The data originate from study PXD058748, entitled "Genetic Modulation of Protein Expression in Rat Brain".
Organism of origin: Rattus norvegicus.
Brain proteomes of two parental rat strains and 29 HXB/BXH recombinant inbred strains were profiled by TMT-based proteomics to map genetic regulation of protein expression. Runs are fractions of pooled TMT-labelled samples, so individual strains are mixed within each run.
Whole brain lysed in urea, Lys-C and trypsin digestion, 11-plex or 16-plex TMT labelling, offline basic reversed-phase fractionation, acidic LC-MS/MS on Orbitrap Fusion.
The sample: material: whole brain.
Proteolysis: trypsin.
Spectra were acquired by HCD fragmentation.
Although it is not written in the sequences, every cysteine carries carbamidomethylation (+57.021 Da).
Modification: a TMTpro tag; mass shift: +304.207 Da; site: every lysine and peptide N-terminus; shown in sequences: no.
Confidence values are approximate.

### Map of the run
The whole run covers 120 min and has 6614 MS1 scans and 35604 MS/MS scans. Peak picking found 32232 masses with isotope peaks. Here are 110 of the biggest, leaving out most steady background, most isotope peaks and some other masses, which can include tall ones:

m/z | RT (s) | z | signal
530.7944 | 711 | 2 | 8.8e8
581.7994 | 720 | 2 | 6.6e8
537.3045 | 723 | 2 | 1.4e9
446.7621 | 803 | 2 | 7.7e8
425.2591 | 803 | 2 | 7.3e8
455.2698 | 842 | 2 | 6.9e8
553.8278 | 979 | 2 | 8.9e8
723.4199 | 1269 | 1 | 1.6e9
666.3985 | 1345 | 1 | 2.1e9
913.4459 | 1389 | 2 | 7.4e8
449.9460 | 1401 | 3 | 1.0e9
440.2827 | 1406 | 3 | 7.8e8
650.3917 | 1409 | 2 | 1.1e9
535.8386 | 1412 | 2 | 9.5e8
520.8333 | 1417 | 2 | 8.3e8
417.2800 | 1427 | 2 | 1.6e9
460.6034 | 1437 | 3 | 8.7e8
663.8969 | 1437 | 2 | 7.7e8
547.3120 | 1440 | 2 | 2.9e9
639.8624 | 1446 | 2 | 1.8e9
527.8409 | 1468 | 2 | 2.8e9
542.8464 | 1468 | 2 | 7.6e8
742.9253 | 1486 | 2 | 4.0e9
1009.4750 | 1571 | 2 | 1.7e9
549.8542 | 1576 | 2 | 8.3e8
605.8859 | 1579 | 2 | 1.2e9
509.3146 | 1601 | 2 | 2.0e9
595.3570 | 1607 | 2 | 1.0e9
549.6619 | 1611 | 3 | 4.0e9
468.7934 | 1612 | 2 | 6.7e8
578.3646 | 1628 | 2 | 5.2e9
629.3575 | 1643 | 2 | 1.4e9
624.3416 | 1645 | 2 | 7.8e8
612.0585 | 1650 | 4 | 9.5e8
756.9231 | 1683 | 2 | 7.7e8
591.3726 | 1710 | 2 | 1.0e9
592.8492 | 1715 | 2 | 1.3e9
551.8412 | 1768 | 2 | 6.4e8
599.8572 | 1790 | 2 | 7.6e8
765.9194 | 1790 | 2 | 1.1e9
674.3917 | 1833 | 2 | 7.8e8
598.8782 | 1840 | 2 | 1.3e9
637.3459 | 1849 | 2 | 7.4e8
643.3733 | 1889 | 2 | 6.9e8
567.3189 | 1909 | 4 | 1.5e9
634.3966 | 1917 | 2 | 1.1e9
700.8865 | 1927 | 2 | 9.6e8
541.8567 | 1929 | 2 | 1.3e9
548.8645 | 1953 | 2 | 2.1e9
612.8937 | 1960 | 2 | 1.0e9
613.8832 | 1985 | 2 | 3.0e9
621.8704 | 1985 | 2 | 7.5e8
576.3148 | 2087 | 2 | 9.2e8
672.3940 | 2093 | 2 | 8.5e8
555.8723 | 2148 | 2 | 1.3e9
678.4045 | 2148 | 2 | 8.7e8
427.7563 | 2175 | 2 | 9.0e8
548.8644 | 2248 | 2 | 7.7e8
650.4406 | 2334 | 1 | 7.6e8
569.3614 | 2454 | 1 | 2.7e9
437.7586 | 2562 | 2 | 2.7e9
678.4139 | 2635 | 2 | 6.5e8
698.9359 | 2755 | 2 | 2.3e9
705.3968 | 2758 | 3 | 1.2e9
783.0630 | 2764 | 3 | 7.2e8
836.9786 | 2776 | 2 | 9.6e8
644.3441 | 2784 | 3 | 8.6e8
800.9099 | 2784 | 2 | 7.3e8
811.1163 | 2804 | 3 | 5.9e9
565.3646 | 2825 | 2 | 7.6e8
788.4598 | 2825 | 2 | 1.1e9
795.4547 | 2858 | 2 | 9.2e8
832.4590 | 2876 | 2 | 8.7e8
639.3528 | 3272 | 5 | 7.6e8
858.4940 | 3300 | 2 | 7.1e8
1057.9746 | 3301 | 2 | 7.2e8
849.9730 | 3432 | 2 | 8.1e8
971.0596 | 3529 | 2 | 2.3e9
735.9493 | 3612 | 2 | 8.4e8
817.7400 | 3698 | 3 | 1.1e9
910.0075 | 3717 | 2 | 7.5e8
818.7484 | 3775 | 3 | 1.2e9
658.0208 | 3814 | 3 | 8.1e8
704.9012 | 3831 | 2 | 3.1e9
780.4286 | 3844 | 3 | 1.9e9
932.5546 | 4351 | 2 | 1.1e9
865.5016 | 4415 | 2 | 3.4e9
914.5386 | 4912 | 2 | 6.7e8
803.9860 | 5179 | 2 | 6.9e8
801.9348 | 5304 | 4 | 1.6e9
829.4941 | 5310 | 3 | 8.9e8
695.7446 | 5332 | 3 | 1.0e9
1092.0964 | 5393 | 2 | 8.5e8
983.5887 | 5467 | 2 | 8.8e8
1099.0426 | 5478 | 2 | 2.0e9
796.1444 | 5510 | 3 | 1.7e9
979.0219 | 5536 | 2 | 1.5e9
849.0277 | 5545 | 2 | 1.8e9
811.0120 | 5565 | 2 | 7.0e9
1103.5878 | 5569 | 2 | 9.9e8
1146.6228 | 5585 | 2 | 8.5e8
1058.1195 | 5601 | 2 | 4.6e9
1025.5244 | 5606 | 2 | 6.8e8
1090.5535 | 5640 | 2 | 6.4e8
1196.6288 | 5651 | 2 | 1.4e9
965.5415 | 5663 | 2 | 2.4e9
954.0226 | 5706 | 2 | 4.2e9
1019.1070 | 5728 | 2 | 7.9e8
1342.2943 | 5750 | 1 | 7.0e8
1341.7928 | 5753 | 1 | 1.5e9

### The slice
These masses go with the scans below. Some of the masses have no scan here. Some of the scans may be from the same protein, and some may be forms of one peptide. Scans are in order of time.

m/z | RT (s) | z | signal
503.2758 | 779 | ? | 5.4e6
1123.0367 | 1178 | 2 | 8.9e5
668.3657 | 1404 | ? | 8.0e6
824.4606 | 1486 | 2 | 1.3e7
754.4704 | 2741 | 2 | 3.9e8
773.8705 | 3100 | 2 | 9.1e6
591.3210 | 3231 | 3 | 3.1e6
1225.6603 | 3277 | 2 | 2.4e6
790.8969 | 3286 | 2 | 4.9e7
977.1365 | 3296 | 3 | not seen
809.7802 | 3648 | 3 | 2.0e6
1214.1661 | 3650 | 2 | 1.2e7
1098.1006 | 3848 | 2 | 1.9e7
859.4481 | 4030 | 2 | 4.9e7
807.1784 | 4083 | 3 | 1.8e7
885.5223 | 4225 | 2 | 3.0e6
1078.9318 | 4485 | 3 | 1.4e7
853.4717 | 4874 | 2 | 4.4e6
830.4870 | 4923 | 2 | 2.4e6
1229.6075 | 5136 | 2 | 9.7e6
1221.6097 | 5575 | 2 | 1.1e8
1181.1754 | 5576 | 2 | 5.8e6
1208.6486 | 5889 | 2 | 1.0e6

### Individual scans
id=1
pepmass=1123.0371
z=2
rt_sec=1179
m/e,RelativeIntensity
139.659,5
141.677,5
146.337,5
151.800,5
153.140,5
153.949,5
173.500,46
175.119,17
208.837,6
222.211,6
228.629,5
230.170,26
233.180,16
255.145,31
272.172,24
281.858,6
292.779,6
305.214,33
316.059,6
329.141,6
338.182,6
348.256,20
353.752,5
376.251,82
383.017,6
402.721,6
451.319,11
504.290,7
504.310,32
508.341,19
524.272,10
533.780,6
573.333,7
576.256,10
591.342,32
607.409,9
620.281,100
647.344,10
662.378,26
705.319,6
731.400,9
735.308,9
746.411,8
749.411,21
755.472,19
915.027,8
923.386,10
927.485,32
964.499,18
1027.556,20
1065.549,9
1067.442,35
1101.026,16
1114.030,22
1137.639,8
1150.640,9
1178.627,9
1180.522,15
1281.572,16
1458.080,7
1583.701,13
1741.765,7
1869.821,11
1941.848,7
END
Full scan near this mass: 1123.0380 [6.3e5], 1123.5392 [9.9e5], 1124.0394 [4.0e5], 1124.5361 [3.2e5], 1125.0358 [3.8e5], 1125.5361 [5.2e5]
Assignment: AQSASSQTLGSSTDCSTPR - very high, 99%
From: Transmembrane protein 266 (Tmem266, D3ZYW8)
Annotation:
175.119  y1
272.172  y2
620.281  y5
735.308  y6
923.386  y8
1067.442  y10
1180.522  y11
1281.572  y12
705.319  y13^2+
1583.701  y15
1741.765  y17
1869.821  y18
376.251  b1
504.310  b2
591.342  b3
662.378  b4
749.411  b5
964.499  b7
1065.549  b8
1178.627  b9
255.145  y2-NH3
573.333  b3-H2O
731.400  b5-H2O
348.256  a1
1150.640  a9
1114.030  parent-H2O^2+
305.214  intact tag

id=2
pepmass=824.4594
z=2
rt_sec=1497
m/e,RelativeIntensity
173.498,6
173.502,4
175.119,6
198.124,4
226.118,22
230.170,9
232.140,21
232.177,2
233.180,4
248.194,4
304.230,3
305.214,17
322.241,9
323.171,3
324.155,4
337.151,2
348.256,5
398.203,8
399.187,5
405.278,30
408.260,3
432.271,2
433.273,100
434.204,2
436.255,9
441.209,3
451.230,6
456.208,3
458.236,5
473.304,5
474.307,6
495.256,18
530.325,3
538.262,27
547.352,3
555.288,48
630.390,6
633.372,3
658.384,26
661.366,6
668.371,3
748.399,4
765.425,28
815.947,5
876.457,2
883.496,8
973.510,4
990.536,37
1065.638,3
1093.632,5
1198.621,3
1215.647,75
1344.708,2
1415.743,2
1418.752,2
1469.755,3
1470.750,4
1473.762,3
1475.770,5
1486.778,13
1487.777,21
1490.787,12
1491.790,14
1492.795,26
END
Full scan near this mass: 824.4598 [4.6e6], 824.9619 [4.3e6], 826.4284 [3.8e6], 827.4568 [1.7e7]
Assignment: QPQPQPLPPEGR - very high, 99%
From: Methionine--tRNA ligase, cytoplasmic (Mars1, D3Z941)
Annotation:
175.119  y1
232.140  y2
458.236  y4
555.288  y5
668.371  y6
765.425  y7
990.536  y9
1215.647  y11
433.273  b1
530.325  b2
658.384  b3
883.496  b5
1093.632  b7
441.209  y4-NH3
538.262  y5-NH3
748.399  y7-NH3
876.457  y8-NH3
973.510  y9-NH3
1198.621  y11-NH3
405.278  a1
630.390  a3
1065.638  a7
815.947  parent-NH3^2+
198.124  int PQ-CO
226.118  int PQ
323.171  int PQP
324.155  int PPE
436.255  int PQPL
451.230  int PQPQ
661.366  int PQPQPL
305.214  intact tag

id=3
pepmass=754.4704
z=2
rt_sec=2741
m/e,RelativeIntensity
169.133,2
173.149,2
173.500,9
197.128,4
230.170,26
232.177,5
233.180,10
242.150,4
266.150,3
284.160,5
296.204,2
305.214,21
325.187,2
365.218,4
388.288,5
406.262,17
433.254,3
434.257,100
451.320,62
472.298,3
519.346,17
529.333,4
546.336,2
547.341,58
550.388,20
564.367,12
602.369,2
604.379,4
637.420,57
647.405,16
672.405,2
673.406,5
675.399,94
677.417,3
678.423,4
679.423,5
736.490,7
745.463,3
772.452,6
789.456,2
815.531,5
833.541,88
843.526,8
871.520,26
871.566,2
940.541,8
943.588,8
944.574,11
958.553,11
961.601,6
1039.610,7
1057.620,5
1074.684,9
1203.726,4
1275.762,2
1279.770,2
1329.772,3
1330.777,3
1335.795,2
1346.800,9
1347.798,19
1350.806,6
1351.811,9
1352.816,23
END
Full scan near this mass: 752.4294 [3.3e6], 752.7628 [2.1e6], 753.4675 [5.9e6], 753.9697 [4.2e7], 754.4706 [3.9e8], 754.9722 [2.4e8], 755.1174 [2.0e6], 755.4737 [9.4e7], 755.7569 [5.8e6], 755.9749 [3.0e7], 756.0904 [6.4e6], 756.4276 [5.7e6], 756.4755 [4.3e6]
Assignment: EIQPVSVK - very high, 99%
From: 10 kDa heat shock protein, mitochondrial (Hspe1, P26772)
Annotation:
451.320  y1
550.388  y2
637.420  y3
736.490  y4
833.541  y5
961.601  y6
1074.684  y7
434.257  b1
547.341  b2
675.399  b3
772.452  b4
871.520  b5
958.553  b6
1057.620  b7
815.531  y5-H2O
943.588  y6-H2O
944.574  y6-NH3
472.298  y6-H2O^2+
529.333  b2-H2O
940.541  b6-H2O
1039.610  b7-H2O
406.262  a1
519.346  a2
647.405  a3
843.526  a5
745.463  parent-H2O^2+
169.133  int PV-CO
197.128  int PV
242.150  int IQ
266.150  int PVS-H2O
284.160  int PVS
325.187  int QPV
305.214  intact tag

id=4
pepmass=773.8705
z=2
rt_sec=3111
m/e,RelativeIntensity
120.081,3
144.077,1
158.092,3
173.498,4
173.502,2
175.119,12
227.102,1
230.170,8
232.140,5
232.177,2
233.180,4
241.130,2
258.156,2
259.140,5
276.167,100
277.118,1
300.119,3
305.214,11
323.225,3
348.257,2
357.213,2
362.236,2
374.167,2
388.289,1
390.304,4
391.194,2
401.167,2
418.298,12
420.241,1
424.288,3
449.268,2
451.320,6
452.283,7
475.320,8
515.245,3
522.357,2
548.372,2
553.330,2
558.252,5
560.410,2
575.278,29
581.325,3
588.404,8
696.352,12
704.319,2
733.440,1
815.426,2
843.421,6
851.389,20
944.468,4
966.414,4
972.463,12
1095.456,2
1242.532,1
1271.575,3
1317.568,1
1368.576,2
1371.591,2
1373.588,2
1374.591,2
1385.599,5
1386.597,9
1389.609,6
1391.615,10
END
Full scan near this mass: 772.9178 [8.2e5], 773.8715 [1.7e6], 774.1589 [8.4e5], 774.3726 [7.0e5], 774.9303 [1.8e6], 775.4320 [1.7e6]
Assignment: FEDFEPSDTR - very high, 99%
From: E3 ubiquitin-protein ligase HECTD3 (Hectd3, F1LVZ9)
Annotation:
175.119  y1
276.167  y2
391.194  y3
575.278  y5
704.319  y6
851.389  y7
966.414  y8
1095.456  y9
452.283  b1
581.325  b2
696.352  b3
843.421  b4
972.463  b5
1271.575  b8
158.092  y1-NH3
258.156  y2-H2O
259.140  y2-NH3
374.167  y3-NH3
558.252  y5-NH3
424.288  a1
553.330  a2
815.426  a4
944.468  a5
227.102  int EP
277.118  int FE
300.119  int PSD
401.167  int PSDT
120.081  immonium F
305.214  intact tag

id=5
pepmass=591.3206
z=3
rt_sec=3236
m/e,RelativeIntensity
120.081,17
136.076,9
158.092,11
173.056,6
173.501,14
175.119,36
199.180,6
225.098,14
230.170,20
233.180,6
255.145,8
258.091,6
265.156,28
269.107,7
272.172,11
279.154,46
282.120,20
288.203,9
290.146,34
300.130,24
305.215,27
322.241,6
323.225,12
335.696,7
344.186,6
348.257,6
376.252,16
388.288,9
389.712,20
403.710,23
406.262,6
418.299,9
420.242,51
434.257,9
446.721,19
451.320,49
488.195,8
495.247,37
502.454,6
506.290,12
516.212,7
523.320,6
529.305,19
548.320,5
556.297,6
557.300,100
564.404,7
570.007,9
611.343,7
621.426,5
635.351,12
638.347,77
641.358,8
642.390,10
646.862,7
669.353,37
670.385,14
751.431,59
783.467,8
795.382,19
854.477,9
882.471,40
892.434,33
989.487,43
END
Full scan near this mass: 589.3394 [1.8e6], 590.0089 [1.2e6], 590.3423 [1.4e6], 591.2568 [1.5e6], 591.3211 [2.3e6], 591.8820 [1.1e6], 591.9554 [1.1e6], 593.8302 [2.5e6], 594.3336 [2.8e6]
Assignment: DHILPPCSIYPR - very high, 99%
From: Diacylglycerol kinase alpha (Dgka, P51556)
Annotation:
175.119  y1
272.172  y2
548.320  y4
635.351  y5
795.382  y6
892.434  y7
446.721  y7^2+
989.487  y8
495.247  y8^2+
420.242  b1
557.300  b2
279.154  b2^2+
670.385  b3
335.696  b3^2+
783.467  b4
158.092  y1-NH3
255.145  y2-NH3
529.305  a2
642.390  a3
258.091  int PC
136.076  immonium Y
305.215  intact tag

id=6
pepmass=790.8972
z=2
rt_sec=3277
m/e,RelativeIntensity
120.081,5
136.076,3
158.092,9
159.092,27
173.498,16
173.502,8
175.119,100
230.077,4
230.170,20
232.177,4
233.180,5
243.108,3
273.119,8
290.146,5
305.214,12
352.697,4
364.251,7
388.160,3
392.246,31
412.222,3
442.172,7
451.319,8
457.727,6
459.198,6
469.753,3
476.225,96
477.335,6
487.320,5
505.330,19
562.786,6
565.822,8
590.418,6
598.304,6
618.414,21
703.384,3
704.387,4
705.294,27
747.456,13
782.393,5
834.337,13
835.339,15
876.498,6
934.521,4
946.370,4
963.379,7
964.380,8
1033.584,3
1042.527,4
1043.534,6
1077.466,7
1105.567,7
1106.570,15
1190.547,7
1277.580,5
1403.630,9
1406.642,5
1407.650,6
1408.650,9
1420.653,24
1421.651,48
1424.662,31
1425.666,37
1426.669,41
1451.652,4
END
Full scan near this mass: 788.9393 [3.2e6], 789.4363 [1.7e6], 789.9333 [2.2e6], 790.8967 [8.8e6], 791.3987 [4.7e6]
Assignment: SLIEEGGDWDR - very high, 99%
From: 26S proteasome non-ATPase regulatory subunit 6 (Psmd6, Q6PCT9)
Annotation:
175.119  y1
290.146  y2
476.225  y3
705.294  y6
834.337  y7
963.379  y8
392.246  b1
505.330  b2
618.414  b3
747.456  b4
876.498  b5
1105.567  b8
158.092  y1-NH3
273.119  y2-NH3
459.198  y3-NH3
487.320  b2-H2O
364.251  a1
477.335  a2
590.418  a3
230.077  int GGD
159.092  immonium W
305.214  intact tag

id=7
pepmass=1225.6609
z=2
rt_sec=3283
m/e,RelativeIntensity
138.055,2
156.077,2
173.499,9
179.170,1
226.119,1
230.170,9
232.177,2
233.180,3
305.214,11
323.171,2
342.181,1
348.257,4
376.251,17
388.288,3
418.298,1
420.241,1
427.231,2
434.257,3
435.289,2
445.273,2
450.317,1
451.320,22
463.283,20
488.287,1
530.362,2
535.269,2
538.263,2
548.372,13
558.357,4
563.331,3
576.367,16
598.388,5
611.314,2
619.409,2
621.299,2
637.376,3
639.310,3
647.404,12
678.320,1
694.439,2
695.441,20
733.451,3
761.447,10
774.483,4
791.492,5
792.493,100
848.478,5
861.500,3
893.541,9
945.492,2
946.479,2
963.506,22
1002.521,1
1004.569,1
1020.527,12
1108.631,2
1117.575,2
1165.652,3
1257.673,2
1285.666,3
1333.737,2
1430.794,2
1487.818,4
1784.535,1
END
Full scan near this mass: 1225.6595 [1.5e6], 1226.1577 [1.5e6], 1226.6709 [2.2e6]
Assignment: ASIANSDGPPAGSQTPPFK - very high, 99%
From: Phosphatase and actin regulator 2 (Phactr2, P62025)
Annotation:
451.320  y1
598.388  y2
695.441  y3
792.493  y4
893.541  y5
1108.631  y7
1165.652  y8
1333.737  y10
1430.794  y11
1487.818  y12
376.251  b1
463.283  b2
576.367  b3
647.404  b4
761.447  b5
848.478  b6
963.506  b7
1020.527  b8
1117.575  b9
1285.666  b11
774.483  y4-H2O
1004.569  y6-NH3
445.273  b2-H2O
558.357  b3-H2O
945.492  b7-H2O
946.479  b7-NH3
1002.521  b8-H2O
348.257  a1
435.289  a2
548.372  a3
619.409  a4
733.451  a5
1257.673  a11
226.119  int PAG
323.171  int GPPA
342.181  int PPF
538.263  int PPAGSQ
305.214  intact tag

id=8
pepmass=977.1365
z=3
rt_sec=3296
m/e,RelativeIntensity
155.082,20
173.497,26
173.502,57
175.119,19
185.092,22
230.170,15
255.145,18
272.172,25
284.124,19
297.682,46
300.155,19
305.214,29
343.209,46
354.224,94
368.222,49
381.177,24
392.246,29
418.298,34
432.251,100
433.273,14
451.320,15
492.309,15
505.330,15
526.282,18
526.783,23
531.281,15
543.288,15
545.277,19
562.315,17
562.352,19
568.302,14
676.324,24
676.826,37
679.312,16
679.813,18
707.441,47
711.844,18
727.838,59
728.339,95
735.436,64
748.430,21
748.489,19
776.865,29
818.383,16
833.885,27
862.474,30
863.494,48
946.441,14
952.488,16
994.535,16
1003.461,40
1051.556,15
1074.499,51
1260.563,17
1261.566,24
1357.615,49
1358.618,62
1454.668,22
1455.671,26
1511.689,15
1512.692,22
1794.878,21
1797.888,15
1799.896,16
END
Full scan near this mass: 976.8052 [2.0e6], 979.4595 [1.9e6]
Assignment: SMFLQM(ox)GTTTGPPGEAGGASGMAEAPR - low, 60% / SM(ox)FLQMGTTTGPPGEAGGASGMAEAPR - very low, 35%
The fragments leave the site open.
From: Neurabin-2 (Ppp1r9b, O35274)
Annotation for the first candidate:
175.119  y1
272.172  y2
343.209  y3
543.288  y5
818.383  y8
946.441  y10
1003.461  y11
1074.499  y12
1260.563  y14
1357.615  y15
679.312  y15^2+
1454.668  y16
727.838  y16^2+
1511.689  y17
392.246  b1
255.145  y2-NH3
994.535  b6-CH4SO
1051.556  b7-CH4SO
284.124  int PGE
381.177  int PPGE
305.214  intact tag
679.813  y15^2+ isotope
728.339  y16^2+ isotope
1261.566  y14 isotope
1358.618  y15 isotope
1455.671  y16 isotope
1512.692  y17 isotope

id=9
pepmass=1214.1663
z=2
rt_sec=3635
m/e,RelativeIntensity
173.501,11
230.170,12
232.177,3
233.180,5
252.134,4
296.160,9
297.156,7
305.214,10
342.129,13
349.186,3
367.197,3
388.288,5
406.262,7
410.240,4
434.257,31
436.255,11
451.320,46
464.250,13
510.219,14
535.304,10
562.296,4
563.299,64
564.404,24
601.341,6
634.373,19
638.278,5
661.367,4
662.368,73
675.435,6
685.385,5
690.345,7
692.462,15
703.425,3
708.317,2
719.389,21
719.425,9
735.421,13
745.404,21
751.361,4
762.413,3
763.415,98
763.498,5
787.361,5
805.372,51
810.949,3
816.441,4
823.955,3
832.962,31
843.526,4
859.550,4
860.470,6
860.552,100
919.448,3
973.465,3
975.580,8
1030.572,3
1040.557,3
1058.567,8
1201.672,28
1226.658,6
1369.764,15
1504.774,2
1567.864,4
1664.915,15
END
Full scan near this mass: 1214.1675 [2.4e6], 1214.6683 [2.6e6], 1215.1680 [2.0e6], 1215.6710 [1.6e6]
Assignment: EEVTPPTPAPEDPAQLK - very high, 99%
From: Protein LYRIC (Mtdh, Q9Z1W6)
Annotation:
451.320  y1
564.404  y2
692.462  y3
763.498  y4
860.552  y5
975.580  y6
1201.672  y8
601.341  y8^2+
1369.764  y10
685.385  y10^2+
1567.864  y12
1664.915  y13
832.962  y13^2+
434.257  b1
563.299  b2
662.368  b3
763.415  b4
860.470  b5
1058.567  b7
1226.658  b9
675.435  y3-NH3
843.526  y5-NH3
823.955  y13-H2O^2+
745.404  b4-H2O
1040.557  b7-H2O
406.262  a1
535.304  a2
634.373  a3
735.421  a4
1030.572  a7
296.160  int TPP
297.156  int PAQ
342.129  int PED
367.197  int PTPA
410.240  int PAQL
464.250  int PPTPA
510.219  int PAPED
638.278  int PEDPAQ
305.214  intact tag

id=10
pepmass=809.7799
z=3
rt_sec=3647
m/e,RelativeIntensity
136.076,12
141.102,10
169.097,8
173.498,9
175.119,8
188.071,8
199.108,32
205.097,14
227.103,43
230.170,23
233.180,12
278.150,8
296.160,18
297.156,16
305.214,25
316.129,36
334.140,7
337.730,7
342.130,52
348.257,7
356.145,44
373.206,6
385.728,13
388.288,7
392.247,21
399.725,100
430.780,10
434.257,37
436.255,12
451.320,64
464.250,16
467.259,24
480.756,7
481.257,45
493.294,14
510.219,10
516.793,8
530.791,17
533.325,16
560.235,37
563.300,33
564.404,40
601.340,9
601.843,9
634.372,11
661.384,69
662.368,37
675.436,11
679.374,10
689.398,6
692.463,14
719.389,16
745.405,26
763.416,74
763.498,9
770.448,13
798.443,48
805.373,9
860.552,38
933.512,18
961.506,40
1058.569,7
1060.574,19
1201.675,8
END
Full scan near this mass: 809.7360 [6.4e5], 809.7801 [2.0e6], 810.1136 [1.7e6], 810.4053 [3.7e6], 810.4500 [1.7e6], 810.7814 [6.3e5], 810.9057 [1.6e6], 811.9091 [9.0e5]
The same neutral mass as scan 9, at another charge and at about the same time. The peaks in common include that scan's b7, y1, y2, y3, y4, y5, y8 and y8^2+.
Assignment: EEVTPPTPAPEDPAQLK - very high, 99%
From: Protein LYRIC (Mtdh, Q9Z1W6)
Annotation:
451.320  y1
564.404  y2
692.463  y3
763.498  y4
860.552  y5
430.780  y5^2+
1201.675  y8
601.340  y8^2+
434.257  b1
563.300  b2
662.368  b3
763.416  b4
1058.569  b7
675.436  y3-NH3
745.405  b4-H2O
634.372  a3
278.150  int TPP-H2O
296.160  int TPP
297.156  int PAQ
342.130  int PED
464.250  int PPTPA
510.219  int PAPED
305.214  intact tag
601.843  y8^2+ isotope

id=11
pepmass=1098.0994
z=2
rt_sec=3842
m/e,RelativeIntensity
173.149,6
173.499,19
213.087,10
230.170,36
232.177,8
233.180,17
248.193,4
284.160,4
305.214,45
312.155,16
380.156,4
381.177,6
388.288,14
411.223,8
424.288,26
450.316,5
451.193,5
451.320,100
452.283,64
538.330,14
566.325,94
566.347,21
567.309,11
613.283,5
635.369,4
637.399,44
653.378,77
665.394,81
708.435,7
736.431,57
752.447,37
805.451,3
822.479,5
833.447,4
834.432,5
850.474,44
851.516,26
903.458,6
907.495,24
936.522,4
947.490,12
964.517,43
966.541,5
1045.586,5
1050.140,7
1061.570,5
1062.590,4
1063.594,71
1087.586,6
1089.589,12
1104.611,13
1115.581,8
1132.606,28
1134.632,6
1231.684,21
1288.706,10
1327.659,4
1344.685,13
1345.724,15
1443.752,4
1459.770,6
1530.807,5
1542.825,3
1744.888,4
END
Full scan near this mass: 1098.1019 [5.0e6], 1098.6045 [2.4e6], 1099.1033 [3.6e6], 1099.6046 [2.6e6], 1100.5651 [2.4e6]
Assignment: FNVANGGPAPDVVSDK - very high, 99%
From: Phosphoglucomutase-like protein 5 (Pgm5, D3ZVR9)
Annotation:
451.320  y1
566.347  y2
653.378  y3
752.447  y4
851.516  y5
966.541  y6
1063.594  y7
1134.632  y8
1231.684  y9
1288.706  y10
1345.724  y11
1459.770  y12
1530.807  y13
452.283  b1
566.325  b2
665.394  b3
736.431  b4
850.474  b5
907.495  b6
964.517  b7
1061.570  b8
1132.606  b9
1344.685  b11
1443.752  b12
1542.825  b13
1744.888  b15
635.369  y3-H2O
1045.586  y7-H2O
833.447  b5-NH3
947.490  b7-NH3
1115.581  b9-NH3
1327.659  b11-NH3
424.288  a1
538.330  a2
637.399  a3
708.435  a4
822.479  a5
936.522  a7
1104.611  a9
1089.589  parent-NH3^2+
213.087  int PD
312.155  int PDV
381.177  int PAPD
411.223  int PDVV
613.283  int PDVVSD
305.214  intact tag

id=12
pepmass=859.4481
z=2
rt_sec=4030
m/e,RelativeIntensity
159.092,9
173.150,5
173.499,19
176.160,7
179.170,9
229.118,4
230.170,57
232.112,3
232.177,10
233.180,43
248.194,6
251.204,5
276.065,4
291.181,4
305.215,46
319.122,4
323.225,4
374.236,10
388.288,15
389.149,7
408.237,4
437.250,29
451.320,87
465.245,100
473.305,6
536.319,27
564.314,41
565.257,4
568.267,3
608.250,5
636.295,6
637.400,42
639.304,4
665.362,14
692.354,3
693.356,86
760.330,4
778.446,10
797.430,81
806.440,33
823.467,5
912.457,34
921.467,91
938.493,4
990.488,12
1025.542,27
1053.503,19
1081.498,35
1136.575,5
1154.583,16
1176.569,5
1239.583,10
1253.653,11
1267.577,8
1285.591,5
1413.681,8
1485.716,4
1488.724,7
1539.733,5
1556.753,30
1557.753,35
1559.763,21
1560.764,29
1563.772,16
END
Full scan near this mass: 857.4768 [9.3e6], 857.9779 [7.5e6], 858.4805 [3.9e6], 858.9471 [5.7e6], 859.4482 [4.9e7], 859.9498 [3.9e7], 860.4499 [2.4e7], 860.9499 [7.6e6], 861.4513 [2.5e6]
Assignment: CVELDCWK - very high, 99%
From: 1-phosphatidylinositol 4,5-bisphosphate phosphodiesterase beta-1 (Plcb1, P10687) (or a close relative)
Annotation:
451.320  y1
637.400  y2
797.430  y3
912.457  y4
1025.542  y5
1154.583  y6
1253.653  y7
465.245  b1
564.314  b2
693.356  b3
806.440  b4
921.467  b5
1081.498  b6
1267.577  b7
1136.575  y6-H2O
437.250  a1
536.319  a2
665.362  a3
778.446  a4
1053.503  a6
1239.583  a7
229.118  int VE
276.065  int DC
389.149  int LDC
159.092  immonium W
305.215  intact tag

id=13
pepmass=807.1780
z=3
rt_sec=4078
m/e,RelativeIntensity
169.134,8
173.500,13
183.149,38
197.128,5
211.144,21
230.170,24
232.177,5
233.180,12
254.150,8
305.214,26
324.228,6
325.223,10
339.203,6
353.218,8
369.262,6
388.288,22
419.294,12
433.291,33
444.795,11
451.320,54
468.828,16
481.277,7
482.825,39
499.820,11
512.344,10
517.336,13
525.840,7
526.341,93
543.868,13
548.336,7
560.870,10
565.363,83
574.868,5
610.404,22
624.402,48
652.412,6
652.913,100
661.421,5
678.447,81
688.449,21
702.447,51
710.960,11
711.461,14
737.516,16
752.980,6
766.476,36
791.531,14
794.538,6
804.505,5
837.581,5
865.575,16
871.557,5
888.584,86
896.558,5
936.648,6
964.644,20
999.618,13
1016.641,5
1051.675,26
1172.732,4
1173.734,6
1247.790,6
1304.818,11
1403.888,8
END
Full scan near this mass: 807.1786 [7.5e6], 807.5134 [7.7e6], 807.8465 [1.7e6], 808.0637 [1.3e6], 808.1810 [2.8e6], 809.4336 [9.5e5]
Assignment: KGAVSPVGVQPILNK - very high, 99%
From: Haptoglobin (Hp, P06866)
Annotation:
451.320  y1
565.363  y2
678.447  y3
791.531  y4
888.584  y5
444.795  y5^2+
1016.641  y6
1172.732  y8
737.516  b1
369.262  b1^2+
794.538  b2
865.575  b3
433.291  b3^2+
964.644  b4
482.825  b4^2+
1051.675  b5
526.341  b5^2+
574.868  b6^2+
1247.790  b7
624.402  b7^2+
1304.818  b8
652.913  b8^2+
1403.888  b9
702.447  b9^2+
766.476  b10^2+
548.336  y2-NH3
661.421  y3-NH3
999.618  y6-NH3
517.336  b5-H2O^2+
837.581  a3
936.648  a4
169.134  int PV-CO
183.149  int PI-CO
197.128  int PV
211.144  int PI
254.150  int PVG
324.228  int PIL
339.203  int QPI
353.218  int PVGV
481.277  int PVGVQ
305.214  intact tag
1173.734  y8 isotope

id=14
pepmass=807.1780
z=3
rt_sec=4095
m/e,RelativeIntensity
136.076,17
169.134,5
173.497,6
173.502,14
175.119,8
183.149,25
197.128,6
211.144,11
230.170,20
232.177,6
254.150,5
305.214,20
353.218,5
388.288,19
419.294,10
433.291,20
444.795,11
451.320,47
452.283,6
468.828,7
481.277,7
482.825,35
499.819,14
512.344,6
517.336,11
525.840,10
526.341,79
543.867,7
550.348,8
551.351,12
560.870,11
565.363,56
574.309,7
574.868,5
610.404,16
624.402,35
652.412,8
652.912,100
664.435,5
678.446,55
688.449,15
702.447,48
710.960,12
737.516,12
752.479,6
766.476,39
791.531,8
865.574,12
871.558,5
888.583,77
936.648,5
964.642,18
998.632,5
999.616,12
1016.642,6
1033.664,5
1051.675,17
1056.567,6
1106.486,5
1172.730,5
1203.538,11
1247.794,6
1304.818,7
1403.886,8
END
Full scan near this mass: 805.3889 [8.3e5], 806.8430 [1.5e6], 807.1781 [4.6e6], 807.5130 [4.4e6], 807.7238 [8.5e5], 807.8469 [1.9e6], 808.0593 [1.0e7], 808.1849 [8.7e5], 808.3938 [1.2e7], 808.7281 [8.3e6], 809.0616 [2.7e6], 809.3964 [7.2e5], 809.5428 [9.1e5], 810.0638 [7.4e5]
The same precursor as scan 13 and at about the same time. Shared peaks include that scan's y1, y2, y3, y4, y5, y5^2+, y6 and y8.
Assignment: KGAVSPVGVQPILNK - very high, 99%
From: Haptoglobin (Hp, P06866)
Annotation:
451.320  y1
565.363  y2
678.446  y3
791.531  y4
888.583  y5
444.795  y5^2+
1016.642  y6
1172.730  y8
737.516  b1
865.574  b3
433.291  b3^2+
964.642  b4
482.825  b4^2+
1051.675  b5
526.341  b5^2+
574.868  b6^2+
1247.794  b7
624.402  b7^2+
1304.818  b8
652.912  b8^2+
1403.886  b9
702.447  b9^2+
766.476  b10^2+
999.616  y6-NH3
1033.664  b5-H2O
517.336  b5-H2O^2+
936.648  a4
169.134  int PV-CO
183.149  int PI-CO
197.128  int PV
211.144  int PI
254.150  int PVG
353.218  int PVGV
481.277  int PVGVQ
305.214  intact tag
Apparently also in the isolation window: FVINYDYPNSSEDYVHR, 3+, precursor 808.06. Ions: y1 175.119, b2 551.351, y4 574.309, b3 664.435, b6 1056.567, y9 1106.486, y10 1203.538

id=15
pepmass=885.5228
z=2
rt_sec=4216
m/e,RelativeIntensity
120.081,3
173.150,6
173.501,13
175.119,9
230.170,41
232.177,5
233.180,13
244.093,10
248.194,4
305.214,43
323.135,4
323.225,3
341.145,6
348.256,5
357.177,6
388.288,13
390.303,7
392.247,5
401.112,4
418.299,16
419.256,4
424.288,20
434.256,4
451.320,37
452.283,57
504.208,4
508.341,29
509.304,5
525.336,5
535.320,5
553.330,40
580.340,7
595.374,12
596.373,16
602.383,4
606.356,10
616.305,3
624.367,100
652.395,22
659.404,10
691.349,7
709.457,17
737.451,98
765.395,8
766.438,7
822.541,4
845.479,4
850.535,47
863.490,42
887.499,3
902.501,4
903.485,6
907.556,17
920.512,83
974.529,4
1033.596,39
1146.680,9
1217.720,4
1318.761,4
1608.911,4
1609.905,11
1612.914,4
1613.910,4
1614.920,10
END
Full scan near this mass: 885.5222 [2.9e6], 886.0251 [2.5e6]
Assignment: FTAIIGPNGSGK - very high, 99%
From: Structural maintenance of chromosomes protein 1A (Smc1a, Q9Z1M9)
Annotation:
451.320  y1
508.341  y2
595.374  y3
652.395  y4
766.438  y5
863.490  y6
920.512  y7
1033.596  y8
1146.680  y9
1217.720  y10
1318.761  y11
452.283  b1
553.330  b2
624.367  b3
737.451  b4
850.535  b5
907.556  b6
845.479  y6-H2O
902.501  y7-H2O
903.485  y7-NH3
535.320  b2-H2O
606.356  b3-H2O
424.288  a1
525.336  a2
596.373  a3
709.457  a4
822.541  a5
120.081  immonium F
305.214  intact tag

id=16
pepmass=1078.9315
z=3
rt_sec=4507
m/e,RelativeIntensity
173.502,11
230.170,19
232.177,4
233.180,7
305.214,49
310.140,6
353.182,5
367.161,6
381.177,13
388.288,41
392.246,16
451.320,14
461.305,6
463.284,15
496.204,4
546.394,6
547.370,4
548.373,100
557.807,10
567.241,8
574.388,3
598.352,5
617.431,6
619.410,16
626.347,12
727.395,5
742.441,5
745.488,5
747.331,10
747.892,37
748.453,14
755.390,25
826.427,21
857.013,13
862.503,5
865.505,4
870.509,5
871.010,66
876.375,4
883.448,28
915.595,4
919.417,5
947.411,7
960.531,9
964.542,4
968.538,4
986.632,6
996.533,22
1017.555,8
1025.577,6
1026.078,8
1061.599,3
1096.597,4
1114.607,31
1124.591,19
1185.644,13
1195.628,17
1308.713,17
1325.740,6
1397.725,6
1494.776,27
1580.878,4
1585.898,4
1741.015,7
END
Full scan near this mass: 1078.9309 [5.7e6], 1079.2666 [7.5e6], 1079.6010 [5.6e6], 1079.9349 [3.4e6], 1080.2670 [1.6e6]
Assignment: SAYEAGIQALKPPDAPGPDEAPK - very high, 99%
From: Neurabin-2 (Ppp1r9b, O35274)
Annotation:
451.320  y1
548.373  y2
619.410  y3
748.453  y4
960.531  y6
1017.555  y7
1114.607  y8
557.807  y8^2+
1185.644  y9
1397.725  y11
1494.776  y12
747.892  y12^2+
392.246  b1
463.284  b2
626.347  b3
755.390  b4
826.427  b5
883.448  b6
996.533  b7
1124.591  b8
1195.628  b9
1308.713  b10
1741.015  b11
871.010  b11^2+
1025.577  b14^2+
1096.597  y8-H2O
862.503  b11-NH3^2+
598.352  a3
727.395  a4
968.538  a7
310.140  int PPD
367.161  int PGPD
381.177  int PPDA
496.204  int PGPDE
546.394  int LK
567.241  int PGPDEA
617.431  int ALK
742.441  int KPPD
745.488  int QALK
305.214  intact tag
1026.078  b14^2+ isotope

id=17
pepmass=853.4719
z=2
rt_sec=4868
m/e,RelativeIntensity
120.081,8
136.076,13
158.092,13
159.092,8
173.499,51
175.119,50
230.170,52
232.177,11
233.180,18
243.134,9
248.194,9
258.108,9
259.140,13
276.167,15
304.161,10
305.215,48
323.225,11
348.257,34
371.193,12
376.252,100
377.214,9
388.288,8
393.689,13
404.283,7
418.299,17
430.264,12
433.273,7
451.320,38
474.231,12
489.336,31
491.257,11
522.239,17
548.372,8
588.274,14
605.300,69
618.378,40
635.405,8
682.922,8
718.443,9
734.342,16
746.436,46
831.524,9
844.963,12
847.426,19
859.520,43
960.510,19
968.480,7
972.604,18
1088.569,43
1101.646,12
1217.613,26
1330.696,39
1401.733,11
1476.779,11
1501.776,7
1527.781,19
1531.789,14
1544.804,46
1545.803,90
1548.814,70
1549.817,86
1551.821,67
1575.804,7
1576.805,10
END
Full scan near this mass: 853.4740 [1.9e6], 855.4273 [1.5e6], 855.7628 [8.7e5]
Assignment: ALEQLLENNTTR - very high, 99%
From: Zinc finger FYVE domain-containing protein 1 (Zfyve1, D4A3T4)
Annotation:
175.119  y1
276.167  y2
377.214  y3
491.257  y4
605.300  y5
734.342  y6
847.426  y7
960.510  y8
1088.569  y9
1217.613  y10
1330.696  y11
376.252  b1
489.336  b2
618.378  b3
746.436  b4
859.520  b5
972.604  b6
1101.646  b7
158.092  y1-NH3
259.140  y2-NH3
474.231  y4-NH3
588.274  y5-NH3
348.257  a1
718.443  a4
831.524  a5
844.963  parent-NH3^2+
243.134  int LE
258.108  int EQ
371.193  int LEQ
305.215  intact tag

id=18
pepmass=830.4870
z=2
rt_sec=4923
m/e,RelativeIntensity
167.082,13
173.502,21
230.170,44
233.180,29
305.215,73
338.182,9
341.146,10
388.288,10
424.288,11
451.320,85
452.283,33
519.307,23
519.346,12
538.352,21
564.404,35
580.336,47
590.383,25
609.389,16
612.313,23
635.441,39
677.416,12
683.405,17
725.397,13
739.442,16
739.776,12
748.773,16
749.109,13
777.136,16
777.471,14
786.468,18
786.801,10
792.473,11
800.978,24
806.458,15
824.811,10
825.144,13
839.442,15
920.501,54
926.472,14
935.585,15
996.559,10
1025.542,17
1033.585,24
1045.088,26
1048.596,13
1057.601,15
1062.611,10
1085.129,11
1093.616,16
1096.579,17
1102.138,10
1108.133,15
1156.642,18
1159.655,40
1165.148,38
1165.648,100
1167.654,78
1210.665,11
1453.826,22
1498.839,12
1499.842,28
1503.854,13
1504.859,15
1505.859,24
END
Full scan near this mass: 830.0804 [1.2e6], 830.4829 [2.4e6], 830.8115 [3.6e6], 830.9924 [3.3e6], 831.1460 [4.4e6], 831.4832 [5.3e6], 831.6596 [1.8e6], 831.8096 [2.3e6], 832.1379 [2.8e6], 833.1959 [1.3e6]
Assignment: FCINSVALK - very high, 99%
From: Methionine-R-sulfoxide reductase B2, mitochondrial (Msrb2, Q4FZX5)
Annotation:
451.320  y1
564.404  y2
635.441  y3
935.585  y6
452.283  b1
612.313  b2
725.397  b3
839.442  b4
926.472  b5
1025.542  b6
1096.579  b7
424.288  a1
305.215  intact tag

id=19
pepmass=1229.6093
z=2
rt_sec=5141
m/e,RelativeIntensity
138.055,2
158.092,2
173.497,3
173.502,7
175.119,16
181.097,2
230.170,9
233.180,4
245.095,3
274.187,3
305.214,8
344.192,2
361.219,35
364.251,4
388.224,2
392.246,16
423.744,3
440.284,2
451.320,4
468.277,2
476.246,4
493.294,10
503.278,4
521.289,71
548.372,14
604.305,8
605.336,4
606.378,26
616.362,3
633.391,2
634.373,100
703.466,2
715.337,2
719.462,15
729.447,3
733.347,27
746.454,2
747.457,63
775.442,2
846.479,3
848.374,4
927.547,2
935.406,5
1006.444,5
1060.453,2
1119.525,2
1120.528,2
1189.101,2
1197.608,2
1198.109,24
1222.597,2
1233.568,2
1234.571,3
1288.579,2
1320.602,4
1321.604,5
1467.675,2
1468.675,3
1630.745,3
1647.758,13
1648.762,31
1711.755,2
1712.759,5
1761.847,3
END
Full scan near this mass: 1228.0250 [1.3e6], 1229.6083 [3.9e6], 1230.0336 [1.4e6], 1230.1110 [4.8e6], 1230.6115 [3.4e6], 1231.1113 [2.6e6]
Assignment: SEIIPM(ox)FSNLASDEQDSVR - very high, 99%
From: Protein phosphatase 2 scaffold subunit A alpha (Ppp2r1a, A0ABK0M661)
Annotation:
175.119  y1
274.187  y2
361.219  y3
476.246  y4
604.305  y5
733.347  y6
848.374  y7
935.406  y8
1006.444  y9
1119.525  y10
1233.568  y11
1320.602  y12
1467.675  y13
1711.755  y15
392.246  b1
521.289  b2
634.373  b3
747.457  b4
158.092  y1-NH3
344.192  y3-NH3
715.337  y6-H2O
1647.758  y15-CH4SO
503.278  b2-H2O
616.362  b3-H2O
729.447  b4-H2O
927.547  b6-CH4SO
364.251  a1
493.294  a2
606.378  a3
719.462  a4
1197.608  parent-CH4SO^2+
245.095  int PM(ox)
305.214  intact tag
1120.528  y10 isotope
1321.604  y12 isotope
1468.675  y13 isotope

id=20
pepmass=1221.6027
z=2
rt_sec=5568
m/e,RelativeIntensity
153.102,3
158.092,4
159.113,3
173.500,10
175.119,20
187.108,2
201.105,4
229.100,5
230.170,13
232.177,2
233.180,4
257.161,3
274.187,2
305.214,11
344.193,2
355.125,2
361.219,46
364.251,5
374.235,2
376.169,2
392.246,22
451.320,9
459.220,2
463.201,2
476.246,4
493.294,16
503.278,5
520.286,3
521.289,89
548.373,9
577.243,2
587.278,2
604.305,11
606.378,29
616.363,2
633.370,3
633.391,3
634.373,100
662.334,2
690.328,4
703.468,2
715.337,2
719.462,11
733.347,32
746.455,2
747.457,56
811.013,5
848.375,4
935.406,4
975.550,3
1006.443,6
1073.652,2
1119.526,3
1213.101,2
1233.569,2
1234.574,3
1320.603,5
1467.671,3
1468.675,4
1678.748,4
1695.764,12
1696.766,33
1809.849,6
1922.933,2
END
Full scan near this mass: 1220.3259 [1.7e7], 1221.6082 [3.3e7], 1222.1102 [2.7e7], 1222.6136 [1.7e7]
Relative to scan 19, the neutral mass is about 16.01 Da lighter. Shared peaks include that scan's y6, y7, y8, y9, y10, y11, y12 and y13. Shifted by that mass: that scan's y15 to 1695.764.
Assignment: SEIIPMFSNLASDEQDSVR - high, 90%
From: Protein phosphatase 2 scaffold subunit A alpha (Ppp2r1a, A0ABK0M661)
Annotation:
175.119  y1
274.187  y2
361.219  y3
476.246  y4
604.305  y5
733.347  y6
848.375  y7
935.406  y8
1006.443  y9
1119.526  y10
1233.569  y11
1320.603  y12
1467.671  y13
1695.764  y15
392.246  b1
521.289  b2
634.373  b3
747.457  b4
975.550  b6
158.092  y1-NH3
257.161  y2-NH3
344.193  y3-NH3
459.220  y4-NH3
587.278  y5-NH3
715.337  y6-H2O
1678.748  y15-NH3
503.278  b2-H2O
616.363  b3-H2O
364.251  a1
493.294  a2
606.378  a3
719.462  a4
1213.101  parent-NH3^2+
159.113  int SV-CO
187.108  int SV
201.105  int PM-CO
229.100  int PM
376.169  int PMF
463.201  int PMFS
577.243  int PMFSN
690.328  int PMFSNL
305.214  intact tag
1234.574  y11 isotope
1468.675  y13 isotope

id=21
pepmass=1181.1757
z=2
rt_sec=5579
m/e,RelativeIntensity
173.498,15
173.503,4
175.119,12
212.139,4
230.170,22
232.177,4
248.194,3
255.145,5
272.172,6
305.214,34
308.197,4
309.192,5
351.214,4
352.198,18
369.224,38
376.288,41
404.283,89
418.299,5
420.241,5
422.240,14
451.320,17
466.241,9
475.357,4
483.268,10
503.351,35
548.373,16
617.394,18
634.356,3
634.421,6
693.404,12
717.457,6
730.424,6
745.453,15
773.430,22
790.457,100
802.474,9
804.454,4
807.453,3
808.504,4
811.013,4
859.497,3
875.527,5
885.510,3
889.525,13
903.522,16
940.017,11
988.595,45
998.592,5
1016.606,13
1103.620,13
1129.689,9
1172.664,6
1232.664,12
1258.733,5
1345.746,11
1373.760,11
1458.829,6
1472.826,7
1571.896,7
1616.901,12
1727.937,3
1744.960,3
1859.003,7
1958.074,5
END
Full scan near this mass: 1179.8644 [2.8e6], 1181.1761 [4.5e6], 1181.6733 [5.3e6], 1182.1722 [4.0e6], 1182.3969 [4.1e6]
Assignment: VVNQGTLLEDVVPPINPPR - very high, 99%
From: Calmegin (Clgn, D3ZFS2)
Annotation:
175.119  y1
272.172  y2
369.224  y3
483.268  y4
693.404  y6
790.457  y7
889.525  y8
988.595  y9
1103.620  y10
1232.664  y11
1345.746  y12
1458.829  y13
1616.901  y15
1744.960  y16
1859.003  y17
1958.074  y18
404.283  b1
503.351  b2
617.394  b3
745.453  b4
802.474  b5
903.522  b6
1016.606  b7
1129.689  b8
1258.733  b9
1373.760  b10
1472.826  b11
1571.896  b12
255.145  y2-NH3
351.214  y3-H2O
352.198  y3-NH3
466.241  y4-NH3
773.430  y7-NH3
1727.937  y16-NH3
885.510  b6-H2O
998.592  b7-H2O
376.288  a1
475.357  a2
717.457  a4
875.527  a6
1172.664  parent-NH3^2+
308.197  int PPI
422.240  int PPIN
305.214  intact tag

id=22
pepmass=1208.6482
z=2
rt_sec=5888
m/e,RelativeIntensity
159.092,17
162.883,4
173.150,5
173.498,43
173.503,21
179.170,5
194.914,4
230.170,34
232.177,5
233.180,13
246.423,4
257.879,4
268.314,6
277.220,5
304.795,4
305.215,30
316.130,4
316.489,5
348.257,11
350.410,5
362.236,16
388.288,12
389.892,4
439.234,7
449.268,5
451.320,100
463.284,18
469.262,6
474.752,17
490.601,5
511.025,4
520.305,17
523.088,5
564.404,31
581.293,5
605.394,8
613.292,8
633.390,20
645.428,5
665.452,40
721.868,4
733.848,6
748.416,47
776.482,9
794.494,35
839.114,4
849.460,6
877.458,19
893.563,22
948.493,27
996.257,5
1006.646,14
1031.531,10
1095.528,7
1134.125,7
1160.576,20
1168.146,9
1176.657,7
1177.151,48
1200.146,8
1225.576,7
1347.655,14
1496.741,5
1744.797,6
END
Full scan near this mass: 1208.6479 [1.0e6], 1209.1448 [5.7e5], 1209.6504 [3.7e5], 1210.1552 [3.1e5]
Assignment: GTGLDEAM(ox)EWLVETLK - very high, 99%
From: ADP-ribosylation factor-like protein 1 (Arl1, P61212)
Annotation:
451.320  y1
564.404  y2
665.452  y3
794.494  y4
893.563  y5
1006.646  y6
362.236  b1
463.284  b2
520.305  b3
633.390  b4
748.416  b5
877.458  b6
948.493  b7
1095.528  b8
776.482  y4-H2O
1031.531  b8-CH4SO
1160.576  b9-CH4SO
605.394  a4
849.460  a6
1176.657  parent-CH4SO^2+
1200.146  parent-NH3^2+
316.130  int EW
159.092  immonium W
305.215  intact tag

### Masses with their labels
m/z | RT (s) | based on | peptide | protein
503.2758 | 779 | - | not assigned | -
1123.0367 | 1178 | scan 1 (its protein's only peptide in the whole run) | AQSASSQTLGSSTDCSTPR | Tmem266 (rests on one peptide)
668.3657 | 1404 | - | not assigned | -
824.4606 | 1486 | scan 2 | QPQPQPLPPEGR | Mars1
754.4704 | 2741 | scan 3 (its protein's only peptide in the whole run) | EIQPVSVK | Hspe1 (rests on one peptide)
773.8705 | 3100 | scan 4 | FEDFEPSDTR | Hectd3
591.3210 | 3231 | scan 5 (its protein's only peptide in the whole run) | DHILPPCSIYPR | Dgka (rests on one peptide)
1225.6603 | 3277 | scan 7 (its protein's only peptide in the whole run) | ASIANSDGPPAGSQTPPFK | Phactr2 (rests on one peptide)
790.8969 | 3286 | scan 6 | SLIEEGGDWDR | Psmd6
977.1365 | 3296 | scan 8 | SMFLQM(ox)GTTTGPPGEAGGASGMAEAPR (site uncertain) | Ppp1r9b
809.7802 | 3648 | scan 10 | EEVTPPTPAPEDPAQLK | Mtdh
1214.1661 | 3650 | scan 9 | EEVTPPTPAPEDPAQLK | Mtdh
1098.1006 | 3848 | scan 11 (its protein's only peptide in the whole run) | FNVANGGPAPDVVSDK | Pgm5 (rests on one peptide)
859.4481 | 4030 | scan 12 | CVELDCWK | Plcb1 (or a close relative)
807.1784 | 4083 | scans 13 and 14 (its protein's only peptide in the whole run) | KGAVSPVGVQPILNK | Hp (rests on one peptide)
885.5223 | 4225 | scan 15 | FTAIIGPNGSGK | Smc1a
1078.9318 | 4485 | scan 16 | SAYEAGIQALKPPDAPGPDEAPK | Ppp1r9b
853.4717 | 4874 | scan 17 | ALEQLLENNTTR | Zfyve1
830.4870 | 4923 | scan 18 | FCINSVALK | Msrb2
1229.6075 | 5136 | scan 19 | SEIIPM(ox)FSNLASDEQDSVR | Ppp2r1a
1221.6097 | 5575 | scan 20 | SEIIPMFSNLASDEQDSVR | Ppp2r1a
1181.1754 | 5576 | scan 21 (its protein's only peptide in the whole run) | VVNQGTLLEDVVPPINPPR | Clgn (rests on one peptide)
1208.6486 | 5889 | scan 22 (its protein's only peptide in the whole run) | GTGLDEAM(ox)EWLVETLK | Arl1 (rests on one peptide)

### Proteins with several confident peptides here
- Scans 8 and 16: 2 peptides of Neurabin-2 (Ppp1r9b, O35274). These scans cover residues 21-43 and 59-85 of its 817 residues.